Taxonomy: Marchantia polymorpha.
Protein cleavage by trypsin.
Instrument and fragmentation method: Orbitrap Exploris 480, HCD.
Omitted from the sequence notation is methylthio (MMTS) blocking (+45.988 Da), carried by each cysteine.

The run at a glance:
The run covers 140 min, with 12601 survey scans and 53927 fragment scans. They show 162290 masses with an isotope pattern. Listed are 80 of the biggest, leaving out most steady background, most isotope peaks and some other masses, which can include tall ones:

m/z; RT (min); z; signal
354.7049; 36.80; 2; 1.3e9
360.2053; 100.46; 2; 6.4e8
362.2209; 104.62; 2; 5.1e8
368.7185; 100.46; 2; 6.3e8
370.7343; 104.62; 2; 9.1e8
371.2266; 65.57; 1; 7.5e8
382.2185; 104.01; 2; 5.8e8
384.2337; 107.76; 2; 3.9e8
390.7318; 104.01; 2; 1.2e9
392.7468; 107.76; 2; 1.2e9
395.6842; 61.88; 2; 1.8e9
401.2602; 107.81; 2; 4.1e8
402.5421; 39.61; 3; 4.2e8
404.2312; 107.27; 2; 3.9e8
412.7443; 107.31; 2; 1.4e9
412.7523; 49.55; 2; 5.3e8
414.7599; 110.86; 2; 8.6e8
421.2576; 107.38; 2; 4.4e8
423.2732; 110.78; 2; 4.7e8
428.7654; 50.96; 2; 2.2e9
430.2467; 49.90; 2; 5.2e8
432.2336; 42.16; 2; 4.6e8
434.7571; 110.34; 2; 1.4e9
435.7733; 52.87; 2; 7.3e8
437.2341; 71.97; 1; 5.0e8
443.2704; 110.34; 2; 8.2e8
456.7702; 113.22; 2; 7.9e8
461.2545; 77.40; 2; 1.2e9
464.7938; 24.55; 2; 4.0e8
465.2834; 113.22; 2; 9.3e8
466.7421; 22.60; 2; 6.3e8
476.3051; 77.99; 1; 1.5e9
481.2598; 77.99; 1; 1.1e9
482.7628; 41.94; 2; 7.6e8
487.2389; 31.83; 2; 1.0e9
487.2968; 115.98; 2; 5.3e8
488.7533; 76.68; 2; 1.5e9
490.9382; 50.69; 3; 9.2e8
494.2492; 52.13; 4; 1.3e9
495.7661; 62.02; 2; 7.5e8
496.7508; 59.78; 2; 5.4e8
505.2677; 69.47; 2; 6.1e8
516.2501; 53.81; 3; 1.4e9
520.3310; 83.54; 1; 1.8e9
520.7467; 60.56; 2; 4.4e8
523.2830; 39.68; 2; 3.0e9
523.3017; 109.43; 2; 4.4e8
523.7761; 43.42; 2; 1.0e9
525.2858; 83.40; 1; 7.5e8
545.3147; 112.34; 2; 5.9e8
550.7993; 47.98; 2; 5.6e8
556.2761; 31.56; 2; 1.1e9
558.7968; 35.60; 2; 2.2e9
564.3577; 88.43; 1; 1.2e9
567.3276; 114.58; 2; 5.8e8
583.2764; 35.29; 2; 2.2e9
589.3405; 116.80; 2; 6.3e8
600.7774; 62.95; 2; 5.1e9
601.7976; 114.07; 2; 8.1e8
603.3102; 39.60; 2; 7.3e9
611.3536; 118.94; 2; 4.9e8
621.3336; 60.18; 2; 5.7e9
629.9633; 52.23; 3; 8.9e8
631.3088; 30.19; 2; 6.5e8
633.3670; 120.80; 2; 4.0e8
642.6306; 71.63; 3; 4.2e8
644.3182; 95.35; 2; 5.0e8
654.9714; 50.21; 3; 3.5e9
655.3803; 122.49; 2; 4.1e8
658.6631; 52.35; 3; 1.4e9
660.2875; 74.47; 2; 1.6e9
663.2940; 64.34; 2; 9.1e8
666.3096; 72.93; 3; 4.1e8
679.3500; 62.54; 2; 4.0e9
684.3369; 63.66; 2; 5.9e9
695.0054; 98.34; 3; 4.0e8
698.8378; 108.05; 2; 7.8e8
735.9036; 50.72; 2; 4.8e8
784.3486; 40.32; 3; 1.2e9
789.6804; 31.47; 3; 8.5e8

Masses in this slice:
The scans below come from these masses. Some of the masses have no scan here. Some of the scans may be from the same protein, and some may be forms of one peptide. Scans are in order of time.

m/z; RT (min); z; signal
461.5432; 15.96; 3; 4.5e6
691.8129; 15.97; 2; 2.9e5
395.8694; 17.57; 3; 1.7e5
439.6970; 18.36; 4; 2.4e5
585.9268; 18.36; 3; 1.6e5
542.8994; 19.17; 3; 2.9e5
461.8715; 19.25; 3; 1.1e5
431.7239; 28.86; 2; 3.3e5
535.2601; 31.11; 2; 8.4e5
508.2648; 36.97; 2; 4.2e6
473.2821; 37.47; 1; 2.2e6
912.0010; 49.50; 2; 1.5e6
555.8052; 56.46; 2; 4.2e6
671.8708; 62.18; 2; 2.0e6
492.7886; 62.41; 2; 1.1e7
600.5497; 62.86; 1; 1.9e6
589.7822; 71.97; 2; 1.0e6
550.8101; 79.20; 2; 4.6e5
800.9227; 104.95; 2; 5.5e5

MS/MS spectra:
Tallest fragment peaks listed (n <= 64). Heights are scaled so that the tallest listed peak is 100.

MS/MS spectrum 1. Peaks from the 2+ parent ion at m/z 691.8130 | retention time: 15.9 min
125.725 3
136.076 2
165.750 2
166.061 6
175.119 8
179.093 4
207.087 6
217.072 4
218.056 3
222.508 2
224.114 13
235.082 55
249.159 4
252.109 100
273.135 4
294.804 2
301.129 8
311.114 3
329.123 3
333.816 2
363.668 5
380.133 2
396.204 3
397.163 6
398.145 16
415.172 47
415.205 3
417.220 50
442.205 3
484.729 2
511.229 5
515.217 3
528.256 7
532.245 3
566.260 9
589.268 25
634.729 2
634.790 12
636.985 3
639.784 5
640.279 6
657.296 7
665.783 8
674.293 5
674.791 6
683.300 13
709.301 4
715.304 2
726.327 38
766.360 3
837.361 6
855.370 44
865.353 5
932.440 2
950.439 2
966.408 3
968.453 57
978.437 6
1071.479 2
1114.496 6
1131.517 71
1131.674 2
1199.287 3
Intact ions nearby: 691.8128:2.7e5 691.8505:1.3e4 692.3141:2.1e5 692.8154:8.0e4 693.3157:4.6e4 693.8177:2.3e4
Candidates, best first:
- NHYIEHGDAGNR: almost certain
Peaks accounted for: 175.119 is y1, 417.220 is y4, 532.245 is y5, 589.268 is y6, 726.327 is y7, 363.668 is y7 2+, 855.370 is y8, 968.453 is y9, 484.729 is y9 2+, 1131.517 is y10, 566.260 is y10 2+, 634.790 is y11 2+, 252.109 is b2, 415.172 is b3, 528.256 is b4, 657.296 is b5, 966.408 is b8, 515.217 is y5-NH3, 709.301 is y7-NH3, 837.361 is y8-H2O, 950.439 is y9-H2O, 1114.496 is y10-NH3, 235.082 is b2-NH3, 397.163 is b3-H2O, 398.145 is b3-NH3, 511.229 is b4-NH3, 224.114 is a2, 683.300 is precursor-NH3 2+, 273.135 is int(HY-CO), 301.129 is int(HY), 136.076 is imm(Y)

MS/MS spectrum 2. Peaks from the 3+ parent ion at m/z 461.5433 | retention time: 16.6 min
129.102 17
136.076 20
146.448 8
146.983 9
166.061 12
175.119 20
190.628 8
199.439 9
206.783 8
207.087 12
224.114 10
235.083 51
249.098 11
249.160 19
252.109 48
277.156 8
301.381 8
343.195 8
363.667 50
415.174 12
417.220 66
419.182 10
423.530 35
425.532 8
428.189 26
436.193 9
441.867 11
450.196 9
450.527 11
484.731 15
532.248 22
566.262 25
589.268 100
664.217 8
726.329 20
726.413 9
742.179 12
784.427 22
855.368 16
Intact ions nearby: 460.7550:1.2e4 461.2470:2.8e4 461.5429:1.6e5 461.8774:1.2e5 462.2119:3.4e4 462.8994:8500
Same neutral mass as scan 1, at another charge. The peaks in common include that scan's y4, y5, y6, y7, y7 2+, y8, y9 2+ and y10 2+.
Candidates, best first:
- NHYIEHGDAGNR: almost certain
Peaks accounted for: 175.119 is y1, 417.220 is y4, 532.248 is y5, 589.268 is y6, 726.329 is y7, 363.667 is y7 2+, 855.368 is y8, 428.189 is y8 2+, 484.731 is y9 2+, 566.262 is y10 2+, 423.530 is y11 3+, 252.109 is b2, 415.174 is b3, 419.182 is y8-H2O 2+, 235.083 is b2-NH3, 224.114 is a2, 249.160 is int(YI-CO), 277.156 is int(YI), 136.076 is imm(Y)

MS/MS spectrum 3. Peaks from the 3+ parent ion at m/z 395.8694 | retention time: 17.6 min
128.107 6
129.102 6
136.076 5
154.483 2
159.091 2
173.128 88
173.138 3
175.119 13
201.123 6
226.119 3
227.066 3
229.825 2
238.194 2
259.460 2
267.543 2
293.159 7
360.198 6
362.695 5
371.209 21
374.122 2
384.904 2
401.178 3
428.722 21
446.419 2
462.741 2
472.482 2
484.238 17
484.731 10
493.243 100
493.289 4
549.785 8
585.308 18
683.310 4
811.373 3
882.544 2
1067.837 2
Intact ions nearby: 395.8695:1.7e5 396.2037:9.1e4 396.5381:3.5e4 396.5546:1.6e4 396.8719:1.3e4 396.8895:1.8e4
Candidates, best first:
- SIEDRPQGQR: almost certain
Peaks accounted for: 175.119 is y1, 360.198 is y3, 585.308 is y5, 293.159 is y5 2+, 371.209 is y6 2+, 428.722 is y7 2+, 493.243 is y8 2+, 549.785 is y9 2+, 201.123 is b2, 362.695 is y6-NH3 2+, 484.238 is y8-H2O 2+, 484.731 is y8-NH3 2+, 173.128 is a2, 226.119 is int(PQ), 401.178 is int(EDR)

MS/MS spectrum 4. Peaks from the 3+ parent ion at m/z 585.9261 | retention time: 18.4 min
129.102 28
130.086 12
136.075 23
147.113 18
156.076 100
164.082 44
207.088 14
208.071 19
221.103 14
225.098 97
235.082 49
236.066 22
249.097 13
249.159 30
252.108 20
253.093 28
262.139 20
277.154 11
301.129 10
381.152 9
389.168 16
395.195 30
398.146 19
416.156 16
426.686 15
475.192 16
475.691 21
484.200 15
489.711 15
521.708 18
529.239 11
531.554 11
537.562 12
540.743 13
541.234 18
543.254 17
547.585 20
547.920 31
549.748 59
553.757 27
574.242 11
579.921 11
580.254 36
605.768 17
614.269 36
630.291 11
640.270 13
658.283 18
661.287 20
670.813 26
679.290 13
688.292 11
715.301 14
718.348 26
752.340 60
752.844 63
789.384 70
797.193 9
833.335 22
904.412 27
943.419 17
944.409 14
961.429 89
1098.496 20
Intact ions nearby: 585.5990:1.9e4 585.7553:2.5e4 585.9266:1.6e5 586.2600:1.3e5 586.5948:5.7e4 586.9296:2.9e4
Candidates, best first:
- N(deam)HYIEHGDAGNREDK: almost certain
Peaks accounted for: 147.113 is y1, 262.139 is y2, 718.348 is y6, 789.384 is y7, 395.195 is y7 2+, 904.412 is y8, 961.429 is y9, 1098.496 is y10, 549.748 is y10 2+, 614.269 is y11 2+, 670.813 is y12 2+, 752.340 is y13 2+, 547.585 is y14 3+, 253.093 is b2, 416.156 is b3, 529.239 is b4, 658.283 is b5, 426.686 is b7 2+, 484.200 is b8 2+, 129.102 is y1-H2O, 130.086 is y1-NH3, 943.419 is y9-H2O, 944.409 is y9-NH3, 540.743 is y10-H2O 2+, 541.234 is y10-NH3 2+, 235.082 is b2-H2O, 236.066 is b2-NH3, 398.146 is b3-H2O, 640.270 is b5-H2O, 389.168 is b6-H2O 2+, 475.192 is b8-H2O 2+, 225.098 is a2, 630.291 is a5, 579.921 is precursor-H2O 3+, 580.254 is precursor-NH3 3+, 249.159 is int(YI-CO), 277.154 is int(YI), 301.129 is int(HY), 381.152 is int(HGDA), 543.254 is int(HYIE), 136.075 is imm(Y), 547.920 is y14 3+ isotope, 752.844 is y13 2+ isotope

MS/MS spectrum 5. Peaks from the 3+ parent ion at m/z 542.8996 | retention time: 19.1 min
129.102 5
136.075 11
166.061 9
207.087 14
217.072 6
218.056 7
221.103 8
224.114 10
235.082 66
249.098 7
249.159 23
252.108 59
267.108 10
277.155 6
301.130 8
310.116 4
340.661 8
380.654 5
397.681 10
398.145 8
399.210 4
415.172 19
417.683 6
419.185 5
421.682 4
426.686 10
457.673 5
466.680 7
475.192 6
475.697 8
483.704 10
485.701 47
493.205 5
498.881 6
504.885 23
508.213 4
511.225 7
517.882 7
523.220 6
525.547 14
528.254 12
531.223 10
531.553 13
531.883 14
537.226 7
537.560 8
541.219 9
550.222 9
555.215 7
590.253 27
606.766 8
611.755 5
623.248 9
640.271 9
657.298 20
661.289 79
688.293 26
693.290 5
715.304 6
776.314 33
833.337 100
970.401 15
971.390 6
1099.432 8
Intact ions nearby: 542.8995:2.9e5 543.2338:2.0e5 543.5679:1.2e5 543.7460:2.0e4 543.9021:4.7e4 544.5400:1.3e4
Relative to scan 1, the neutral mass is about 244.07 Da heavier. The peaks in common include that scan's b2, b3, b4 and b5. Shifted by that mass: that scan's y1 to 419.185 (y3 here), y4 to 661.289 (y6 here), y5 to 776.314 (y7 here), y6 to 833.337 (y8 here), y7 to 970.401 (y9 here).
Candidates, best first:
- NHYIEHGDAGNRED: almost certain
Peaks accounted for: 419.185 is y3, 590.253 is y5, 661.289 is y6, 776.314 is y7, 833.337 is y8, 970.401 is y9, 485.701 is y9 2+, 1099.432 is y10, 550.222 is y10 2+, 606.766 is y11 2+, 688.293 is y12 2+, 504.885 is y13 3+, 252.108 is b2, 415.172 is b3, 528.254 is b4, 657.298 is b5, 397.681 is b6 2+, 483.704 is b8 2+, 541.219 is y10-H2O 2+, 235.082 is b2-NH3, 398.145 is b3-NH3, 511.225 is b4-NH3, 640.271 is b5-NH3, 417.683 is b7-NH3 2+, 475.192 is b8-NH3 2+, 224.114 is a2, 537.226 is precursor-NH3 3+, 249.098 is int(EH-H2O), 249.159 is int(YI-CO), 267.108 is int(EH), 277.155 is int(YI), 301.130 is int(HY), 310.116 is int(HGD), 399.210 is int(AGNR), 136.075 is imm(Y), 537.560 is precursor-NH3 3+ isotope

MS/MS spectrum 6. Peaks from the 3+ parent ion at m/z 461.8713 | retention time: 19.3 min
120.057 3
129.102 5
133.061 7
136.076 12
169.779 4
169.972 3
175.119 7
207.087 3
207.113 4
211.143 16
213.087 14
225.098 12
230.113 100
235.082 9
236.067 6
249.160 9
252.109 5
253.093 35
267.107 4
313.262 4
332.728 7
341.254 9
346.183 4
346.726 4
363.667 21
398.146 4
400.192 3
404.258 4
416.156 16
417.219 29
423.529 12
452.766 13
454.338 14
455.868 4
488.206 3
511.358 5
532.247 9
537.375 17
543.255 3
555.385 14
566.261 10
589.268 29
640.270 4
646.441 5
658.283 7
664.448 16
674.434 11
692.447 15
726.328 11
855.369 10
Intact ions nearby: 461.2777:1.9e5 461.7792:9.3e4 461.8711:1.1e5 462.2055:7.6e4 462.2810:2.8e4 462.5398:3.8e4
Compared with scan 1, this peptide measures about 0.98 Da heavier. Recurring here: scan 1's y1, y4, y5, y6, y7, y7 2+, y8 and y10 2+. Moved by the same mass: scan 1's b2 to 253.093, b3 to 416.156, b5 to 658.283.
Candidates, best first:
- N(deam)HYIEHGDAGNR: almost certain
Peaks accounted for: 175.119 is y1, 346.183 is y3, 417.219 is y4, 532.247 is y5, 589.268 is y6, 726.328 is y7, 363.667 is y7 2+, 855.369 is y8, 566.261 is y10 2+, 423.529 is y11 3+, 253.093 is b2, 416.156 is b3, 658.283 is b5, 400.192 is y4-NH3, 235.082 is b2-H2O, 236.067 is b2-NH3, 398.146 is b3-H2O, 640.270 is b5-H2O, 225.098 is a2, 455.868 is precursor-H2O 3+, 267.107 is int(EH), 543.255 is int(HYIE), 136.076 is imm(Y)

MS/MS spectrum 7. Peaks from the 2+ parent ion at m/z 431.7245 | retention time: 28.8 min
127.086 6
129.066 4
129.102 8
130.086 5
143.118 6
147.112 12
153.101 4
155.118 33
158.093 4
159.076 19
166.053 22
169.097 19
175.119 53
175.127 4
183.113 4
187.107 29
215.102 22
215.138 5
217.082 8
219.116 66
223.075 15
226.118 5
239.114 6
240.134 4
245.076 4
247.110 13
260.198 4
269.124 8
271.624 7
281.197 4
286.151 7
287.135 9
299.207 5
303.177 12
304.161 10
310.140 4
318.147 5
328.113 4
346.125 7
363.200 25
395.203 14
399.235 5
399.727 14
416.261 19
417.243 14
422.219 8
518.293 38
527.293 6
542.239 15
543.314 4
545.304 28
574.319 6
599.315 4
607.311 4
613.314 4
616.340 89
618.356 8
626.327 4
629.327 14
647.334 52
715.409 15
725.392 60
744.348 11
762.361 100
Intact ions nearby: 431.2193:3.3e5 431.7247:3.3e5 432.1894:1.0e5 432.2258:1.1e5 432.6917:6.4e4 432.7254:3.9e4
Candidates, best first:
- M(ox)VAELQR: highly likely
- M(ox)VAEIQR: less likely
Mass alone cannot separate the I and L versions.
Peaks accounted for (first sequence): 175.119 is y1, 303.177 is y2, 416.261 is y3, 545.304 is y4, 616.340 is y5, 715.409 is y6, 247.110 is b2, 318.147 is b3, 158.093 is y1-NH3, 286.151 is y2-NH3, 399.235 is y3-NH3, 527.293 is y4-H2O, 599.315 is y5-NH3, 183.113 is b2-CH4SO, 219.116 is a2, 399.727 is precursor-CH4SO 2+

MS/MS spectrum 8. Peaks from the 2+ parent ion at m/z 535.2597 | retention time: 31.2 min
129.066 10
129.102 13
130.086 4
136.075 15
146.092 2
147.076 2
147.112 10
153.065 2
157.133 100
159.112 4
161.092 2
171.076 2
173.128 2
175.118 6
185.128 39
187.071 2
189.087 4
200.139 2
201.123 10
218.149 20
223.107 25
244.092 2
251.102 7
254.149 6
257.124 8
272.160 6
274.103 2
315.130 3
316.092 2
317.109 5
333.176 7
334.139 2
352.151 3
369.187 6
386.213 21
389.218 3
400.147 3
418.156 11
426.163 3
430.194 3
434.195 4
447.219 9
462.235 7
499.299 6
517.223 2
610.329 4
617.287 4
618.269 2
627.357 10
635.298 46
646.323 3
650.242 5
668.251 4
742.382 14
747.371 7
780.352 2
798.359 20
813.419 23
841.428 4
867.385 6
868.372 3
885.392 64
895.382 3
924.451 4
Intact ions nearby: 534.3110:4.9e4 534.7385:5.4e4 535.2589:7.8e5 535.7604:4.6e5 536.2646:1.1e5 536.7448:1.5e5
Candidates, best first:
- ALSYTSNDAK: almost certain
Peaks accounted for: 147.112 is y1, 218.149 is y2, 333.176 is y3, 447.219 is y4, 635.298 is y6, 798.359 is y7, 885.392 is y8, 185.128 is b2, 272.160 is b3, 129.102 is y1-H2O, 130.086 is y1-NH3, 200.139 is y2-H2O, 201.123 is y2-NH3, 430.194 is y4-NH3, 517.223 is y5-NH3, 617.287 is y6-H2O, 618.269 is y6-NH3, 780.352 is y7-H2O, 867.385 is y8-H2O, 868.372 is y8-NH3, 434.195 is y8-H2O 2+, 254.149 is b3-H2O, 157.133 is a2, 161.092 is int(TS-CO), 171.076 is int(TS-H2O), 187.071 is int(DA), 189.087 is int(TS), 223.107 is int(SY-CO), 251.102 is int(SY), 317.109 is int(SND), 334.139 is int(SYT-H2O), 352.151 is int(SYT), 418.156 is int(TSND), 136.075 is imm(Y)

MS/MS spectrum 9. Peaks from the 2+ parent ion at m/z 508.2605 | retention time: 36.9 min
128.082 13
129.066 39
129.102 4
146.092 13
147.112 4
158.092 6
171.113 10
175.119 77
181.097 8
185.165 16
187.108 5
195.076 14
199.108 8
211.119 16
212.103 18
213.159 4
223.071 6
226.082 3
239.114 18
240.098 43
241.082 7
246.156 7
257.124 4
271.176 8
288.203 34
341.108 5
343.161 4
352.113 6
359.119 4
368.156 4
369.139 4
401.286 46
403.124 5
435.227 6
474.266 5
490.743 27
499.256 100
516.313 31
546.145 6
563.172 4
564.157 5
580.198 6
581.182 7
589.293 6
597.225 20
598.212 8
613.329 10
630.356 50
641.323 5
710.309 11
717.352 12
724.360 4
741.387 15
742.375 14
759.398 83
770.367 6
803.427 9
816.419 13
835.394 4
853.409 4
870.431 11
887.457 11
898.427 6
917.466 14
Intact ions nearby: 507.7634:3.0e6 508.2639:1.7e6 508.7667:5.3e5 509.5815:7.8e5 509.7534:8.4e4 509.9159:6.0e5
Candidates, best first:
- QQENDLIR: almost certain
Peaks accounted for: 175.119 is y1, 288.203 is y2, 401.286 is y3, 516.313 is y4, 630.356 is y5, 759.398 is y6, 887.457 is y7, 257.124 is b2, 158.092 is y1-NH3, 271.176 is y2-NH3, 613.329 is y5-NH3, 741.387 is y6-H2O, 742.375 is y6-NH3, 870.431 is y7-NH3, 435.227 is y7-H2O 2+, 239.114 is b2-H2O, 240.098 is b2-NH3, 368.156 is b3-H2O, 369.139 is b3-NH3, 597.225 is b5-H2O, 598.212 is b5-NH3, 710.309 is b6-H2O, 499.256 is precursor-H2O 2+, 341.108 is int(END-H2O), 343.161 is int(NDL), 359.119 is int(END)

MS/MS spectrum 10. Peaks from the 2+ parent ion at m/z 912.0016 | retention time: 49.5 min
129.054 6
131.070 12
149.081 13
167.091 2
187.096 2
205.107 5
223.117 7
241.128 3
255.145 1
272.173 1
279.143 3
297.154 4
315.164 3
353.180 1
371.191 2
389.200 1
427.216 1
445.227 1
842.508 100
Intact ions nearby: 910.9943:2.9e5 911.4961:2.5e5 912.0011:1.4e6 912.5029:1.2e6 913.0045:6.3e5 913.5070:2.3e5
Candidates, best first: no peptide assigned

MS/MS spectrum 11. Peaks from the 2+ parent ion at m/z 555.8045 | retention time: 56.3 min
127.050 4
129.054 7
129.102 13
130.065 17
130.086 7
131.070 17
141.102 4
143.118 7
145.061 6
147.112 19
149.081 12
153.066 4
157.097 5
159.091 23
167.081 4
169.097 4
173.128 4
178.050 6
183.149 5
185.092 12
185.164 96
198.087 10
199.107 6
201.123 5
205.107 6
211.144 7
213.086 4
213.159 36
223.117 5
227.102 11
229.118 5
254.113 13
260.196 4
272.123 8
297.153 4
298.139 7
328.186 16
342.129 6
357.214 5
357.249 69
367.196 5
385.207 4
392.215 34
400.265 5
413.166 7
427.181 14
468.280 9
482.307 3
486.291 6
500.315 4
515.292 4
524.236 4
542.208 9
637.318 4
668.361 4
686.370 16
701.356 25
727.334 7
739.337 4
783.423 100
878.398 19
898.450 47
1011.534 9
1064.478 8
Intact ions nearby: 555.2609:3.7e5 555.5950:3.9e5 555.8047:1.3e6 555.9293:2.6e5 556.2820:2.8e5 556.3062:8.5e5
Candidates, best first:
- VLDPEAEPLK: almost certain
Peaks accounted for: 147.112 is y1, 260.196 is y2, 357.249 is y3, 486.291 is y4, 686.370 is y6, 783.423 is y7, 392.215 is y7 2+, 898.450 is y8, 1011.534 is y9, 213.159 is b2, 328.186 is b3, 129.102 is y1-H2O, 130.086 is y1-NH3, 468.280 is y4-H2O, 668.361 is y6-H2O, 185.164 is a2, 183.149 is int(PL-CO), 185.092 is int(DP-CO), 199.107 is int(PE-CO), 201.123 is int(LD-CO), 211.144 is int(PL), 213.086 is int(DP), 227.102 is int(PE), 229.118 is int(LD), 298.139 is int(PEA), 342.129 is int(DPE), 413.166 is int(DPEA), 427.181 is int(PEAE), 524.236 is int(PEAEP), 637.318 is int(PEAEPL)

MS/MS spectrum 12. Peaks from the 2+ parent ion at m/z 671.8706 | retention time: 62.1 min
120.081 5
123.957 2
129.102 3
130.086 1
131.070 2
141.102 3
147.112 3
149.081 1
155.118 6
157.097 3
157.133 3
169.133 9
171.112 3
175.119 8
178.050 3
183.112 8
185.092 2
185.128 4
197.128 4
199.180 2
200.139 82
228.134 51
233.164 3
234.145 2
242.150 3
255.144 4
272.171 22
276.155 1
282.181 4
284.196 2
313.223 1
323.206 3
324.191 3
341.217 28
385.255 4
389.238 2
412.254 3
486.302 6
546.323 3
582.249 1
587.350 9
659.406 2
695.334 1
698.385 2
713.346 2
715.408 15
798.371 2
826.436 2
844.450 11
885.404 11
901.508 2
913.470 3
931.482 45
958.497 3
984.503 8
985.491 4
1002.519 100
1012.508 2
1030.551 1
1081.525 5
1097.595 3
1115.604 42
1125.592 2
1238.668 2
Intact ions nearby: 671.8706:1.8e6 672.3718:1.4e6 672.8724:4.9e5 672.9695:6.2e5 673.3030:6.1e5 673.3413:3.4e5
Candidates, best first:
- NLIASEQTTIPR: almost certain
Peaks accounted for: 175.119 is y1, 272.171 is y2, 385.255 is y3, 486.302 is y4, 587.350 is y5, 715.408 is y6, 844.450 is y7, 931.482 is y8, 1002.519 is y9, 1115.604 is y10, 228.134 is b2, 341.217 is b3, 412.254 is b4, 255.144 is y2-NH3, 698.385 is y6-NH3, 826.436 is y7-H2O, 913.470 is y8-H2O, 984.503 is y9-H2O, 985.491 is y9-NH3, 1097.595 is y10-H2O, 323.206 is b3-H2O, 324.191 is b3-NH3, 200.139 is a2, 313.223 is a3, 157.133 is int(IA-CO), 185.128 is int(IA)

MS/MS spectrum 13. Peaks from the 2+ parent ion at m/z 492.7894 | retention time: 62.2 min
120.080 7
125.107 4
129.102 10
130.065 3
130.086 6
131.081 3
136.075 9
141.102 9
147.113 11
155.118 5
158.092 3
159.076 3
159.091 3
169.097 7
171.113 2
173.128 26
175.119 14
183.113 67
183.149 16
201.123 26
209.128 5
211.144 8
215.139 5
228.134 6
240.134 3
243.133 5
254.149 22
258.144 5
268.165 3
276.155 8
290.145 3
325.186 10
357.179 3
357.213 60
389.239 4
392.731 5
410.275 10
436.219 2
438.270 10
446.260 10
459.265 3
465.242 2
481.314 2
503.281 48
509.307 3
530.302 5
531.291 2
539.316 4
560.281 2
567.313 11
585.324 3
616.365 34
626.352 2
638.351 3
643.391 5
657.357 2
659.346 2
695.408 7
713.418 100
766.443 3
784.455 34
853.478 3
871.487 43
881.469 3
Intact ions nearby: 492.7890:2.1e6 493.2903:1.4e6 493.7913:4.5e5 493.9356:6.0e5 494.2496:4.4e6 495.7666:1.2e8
Candidates, best first:
- LSAPLGGLEK: almost certain
Peaks accounted for: 147.113 is y1, 276.155 is y2, 389.239 is y3, 446.260 is y4, 503.281 is y5, 616.365 is y6, 713.418 is y7, 357.213 is y7 2+, 784.455 is y8, 392.731 is y8 2+, 871.487 is y9, 201.123 is b2, 539.316 is b6, 129.102 is y1-H2O, 130.086 is y1-NH3, 258.144 is y2-H2O, 695.408 is y7-H2O, 766.443 is y8-H2O, 853.478 is y9-H2O, 183.113 is b2-H2O, 254.149 is b3-H2O, 173.128 is a2, 131.081 is int(SA-CO), 141.102 is int(AP-CO), 159.076 is int(SA), 169.097 is int(AP), 171.113 is int(LG), 183.149 is int(PL-CO), 211.144 is int(PL), 215.139 is int(LE-CO), 228.134 is int(LGG), 243.133 is int(LE), 268.165 is int(PLG), 325.186 is int(PLGG), 357.179 is int(GGLE), 438.270 is int(PLGGL), 567.313 is int(PLGGLE)

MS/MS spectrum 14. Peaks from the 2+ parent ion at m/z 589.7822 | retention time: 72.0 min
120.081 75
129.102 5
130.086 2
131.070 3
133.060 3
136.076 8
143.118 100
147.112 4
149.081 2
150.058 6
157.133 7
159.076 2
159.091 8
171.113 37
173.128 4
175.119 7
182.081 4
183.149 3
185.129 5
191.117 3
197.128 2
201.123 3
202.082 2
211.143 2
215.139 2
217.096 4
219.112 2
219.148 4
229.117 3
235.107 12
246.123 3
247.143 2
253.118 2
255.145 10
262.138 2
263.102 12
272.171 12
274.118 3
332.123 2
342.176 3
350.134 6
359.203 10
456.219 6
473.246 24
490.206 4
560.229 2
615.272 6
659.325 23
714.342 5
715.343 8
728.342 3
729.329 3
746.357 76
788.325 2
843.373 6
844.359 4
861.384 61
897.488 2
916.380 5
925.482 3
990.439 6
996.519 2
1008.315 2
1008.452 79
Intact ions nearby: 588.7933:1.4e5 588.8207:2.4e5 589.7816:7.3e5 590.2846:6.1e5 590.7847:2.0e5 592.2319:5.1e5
Candidates, best first:
- AVFDSWNSPR: almost certain
Peaks accounted for: 175.119 is y1, 272.171 is y2, 359.203 is y3, 473.246 is y4, 659.325 is y5, 746.357 is y6, 861.384 is y7, 1008.452 is y8, 171.113 is b2, 255.145 is y2-NH3, 342.176 is y3-NH3, 456.219 is y4-NH3, 728.342 is y6-H2O, 729.329 is y6-NH3, 843.373 is y7-H2O, 844.359 is y7-NH3, 990.439 is y8-H2O, 143.118 is a2, 202.082 is int(NS), 219.148 is int(VF-CO), 235.107 is int(FD-CO), 246.123 is int(SW-CO), 247.143 is int(VF), 263.102 is int(FD), 274.118 is int(SW), 332.123 is int(FDS-H2O), 350.134 is int(FDS), 120.081 is imm(F), 159.091 is imm(W)

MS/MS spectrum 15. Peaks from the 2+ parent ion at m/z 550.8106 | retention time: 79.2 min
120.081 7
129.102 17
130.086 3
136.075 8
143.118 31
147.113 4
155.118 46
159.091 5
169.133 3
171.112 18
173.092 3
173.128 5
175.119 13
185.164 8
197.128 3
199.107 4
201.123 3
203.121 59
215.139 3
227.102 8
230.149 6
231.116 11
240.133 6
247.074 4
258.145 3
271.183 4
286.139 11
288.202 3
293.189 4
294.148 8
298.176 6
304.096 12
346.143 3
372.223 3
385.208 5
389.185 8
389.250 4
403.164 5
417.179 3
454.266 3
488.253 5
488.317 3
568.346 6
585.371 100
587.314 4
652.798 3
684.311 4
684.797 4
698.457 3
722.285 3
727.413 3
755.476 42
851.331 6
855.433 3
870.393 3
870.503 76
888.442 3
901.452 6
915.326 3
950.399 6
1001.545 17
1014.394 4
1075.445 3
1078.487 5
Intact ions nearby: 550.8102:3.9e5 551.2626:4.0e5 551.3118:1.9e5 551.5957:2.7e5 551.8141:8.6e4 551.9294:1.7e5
Candidates, best first:
- VMDGLPVTIR: almost certain
Peaks accounted for: 175.119 is y1, 288.202 is y2, 389.250 is y3, 488.317 is y4, 585.371 is y5, 293.189 is y5 2+, 698.457 is y6, 755.476 is y7, 870.503 is y8, 1001.545 is y9, 231.116 is b2, 346.143 is b3, 403.164 is b4, 372.223 is y3-NH3, 568.346 is y5-NH3, 203.121 is a2, 143.118 is int(GL-CO), 169.133 is int(PV-CO), 171.112 is int(GL), 173.128 is int(VT-CO), 197.128 is int(PV), 201.123 is int(VT), 215.139 is int(TI), 247.074 is int(MD), 286.139 is int(DGL), 298.176 is int(PVT), 304.096 is int(MDG), 417.179 is int(MDGL)

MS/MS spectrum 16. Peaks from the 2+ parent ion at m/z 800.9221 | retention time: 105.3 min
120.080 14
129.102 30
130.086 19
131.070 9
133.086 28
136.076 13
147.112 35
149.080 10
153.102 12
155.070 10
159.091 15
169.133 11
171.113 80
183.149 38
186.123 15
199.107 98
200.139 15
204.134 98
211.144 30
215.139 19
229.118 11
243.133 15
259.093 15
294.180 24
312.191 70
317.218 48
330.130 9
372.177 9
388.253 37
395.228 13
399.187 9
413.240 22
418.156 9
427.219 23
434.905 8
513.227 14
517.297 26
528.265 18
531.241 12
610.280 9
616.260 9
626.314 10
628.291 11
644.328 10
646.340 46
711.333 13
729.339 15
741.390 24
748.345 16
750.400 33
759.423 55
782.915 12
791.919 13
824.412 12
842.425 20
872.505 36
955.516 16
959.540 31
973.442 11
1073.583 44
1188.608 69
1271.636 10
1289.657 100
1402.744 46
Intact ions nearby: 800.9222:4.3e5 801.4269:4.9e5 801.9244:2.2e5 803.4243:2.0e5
Candidates, best first:
- TPLTDNSIIEEALGK: almost certain
Peaks accounted for: 147.112 is y1, 204.134 is y2, 317.218 is y3, 388.253 is y4, 517.297 is y5, 646.340 is y6, 759.423 is y7, 872.505 is y8, 959.540 is y9, 1073.583 is y10, 1188.608 is y11, 1289.657 is y12, 1402.744 is y13, 750.400 is y14 2+, 199.107 is b2, 312.191 is b3, 413.240 is b4, 528.265 is b5, 729.339 is b7, 842.425 is b8, 955.516 is b9, 129.102 is y1-H2O, 130.086 is y1-NH3, 186.123 is y2-H2O, 1271.636 is y12-H2O, 741.390 is y14-H2O 2+, 294.180 is b3-H2O, 395.228 is b4-H2O, 711.333 is b7-H2O, 824.412 is b8-H2O, 171.113 is a2, 791.919 is precursor-H2O 2+, 183.149 is int(PL-CO), 211.144 is int(PL), 215.139 is int(LT), 243.133 is int(IE), 259.093 is int(EE), 330.130 is int(EEA), 372.177 is int(IEE), 418.156 is int(TDNS), 427.219 is int(PLTD), 628.291 is int(PLTDNS)

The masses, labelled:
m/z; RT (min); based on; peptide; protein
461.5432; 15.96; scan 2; NHYIEHGDAGNR; Ribosomal protein L30 ferredoxin-like fold domain-containing protein (A0A176W789)
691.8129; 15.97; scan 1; NHYIEHGDAGNR; Ribosomal protein L30 ferredoxin-like fold domain-containing protein (A0A176W789)
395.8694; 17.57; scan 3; SIEDRPQGQR; ATP-dependent RNA helicase (A0AAF6BX69)
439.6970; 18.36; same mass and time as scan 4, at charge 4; N(deam)HYIEHGDAGNREDK; Ribosomal protein L30 ferredoxin-like fold domain-containing protein (A0A176W789)
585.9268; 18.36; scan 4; N(deam)HYIEHGDAGNREDK; Ribosomal protein L30 ferredoxin-like fold domain-containing protein (A0A176W789)
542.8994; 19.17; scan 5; NHYIEHGDAGNRED; Ribosomal protein L30 ferredoxin-like fold domain-containing protein (A0A176W789)
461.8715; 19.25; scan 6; N(deam)HYIEHGDAGNR; Ribosomal protein L30 ferredoxin-like fold domain-containing protein (A0A176W789)
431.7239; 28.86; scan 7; M(ox)VAELQR; Histidine--tRNA ligase, cytoplasmic (A0A176WGV7)
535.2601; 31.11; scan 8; ALSYTSNDAK; ATP-dependent RNA helicase (A0AAF6BX69)
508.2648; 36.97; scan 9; QQENDLIR; Ribosomal protein L30 ferredoxin-like fold domain-containing protein (A0A176W789)
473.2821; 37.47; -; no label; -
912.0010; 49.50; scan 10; no label; -
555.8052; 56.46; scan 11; VLDPEAEPLK; Molybdate-anion transporter (A0A176WLR1)
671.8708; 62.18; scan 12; NLIASEQTTIPR; Histidine--tRNA ligase, cytoplasmic (A0A176WGV7)
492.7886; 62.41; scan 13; LSAPLGGLEK; Ribosomal protein L30 ferredoxin-like fold domain-containing protein (A0A176W789)
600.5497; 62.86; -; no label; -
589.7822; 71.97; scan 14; AVFDSWNSPR; pyruvate, phosphate dikinase (A0A176VEY9)
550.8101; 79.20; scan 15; VMDGLPVTIR; pyruvate, phosphate dikinase (A0A176VEY9)
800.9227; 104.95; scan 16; TPLTDNSIIEEALGK; Ribosomal protein L30 ferredoxin-like fold domain-containing protein (A0A176W789)

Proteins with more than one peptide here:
- Scans 1, 2, 4, 5, 6, 9, 13 and 16: 6 peptides of Ribosomal protein L30 ferredoxin-like fold domain-containing protein (AXG93_4492s1460, A0A176W789). These scans cover residues 60-67, 164-178, 210-219 and 222-236 of its 245 residues.
- Scans 3 and 8: 2 peptides of ATP-dependent RNA helicase (Mp_7g07740, A0AAF6BX69). These scans cover residues 278-287 and 801-810 of its 871 residues.
- Scans 7 and 12: 2 peptides of Histidine--tRNA ligase, cytoplasmic (AXG93_3415s1320, A0A176WGV7). These scans cover residues 977-988 and 991-997 of its 1002 residues.
- Scans 14 and 15: 2 peptides of pyruvate, phosphate dikinase (AXG93_4273s1040, A0A176VEY9). These scans cover residues 426-435 and 825-834 of its 1090 residues.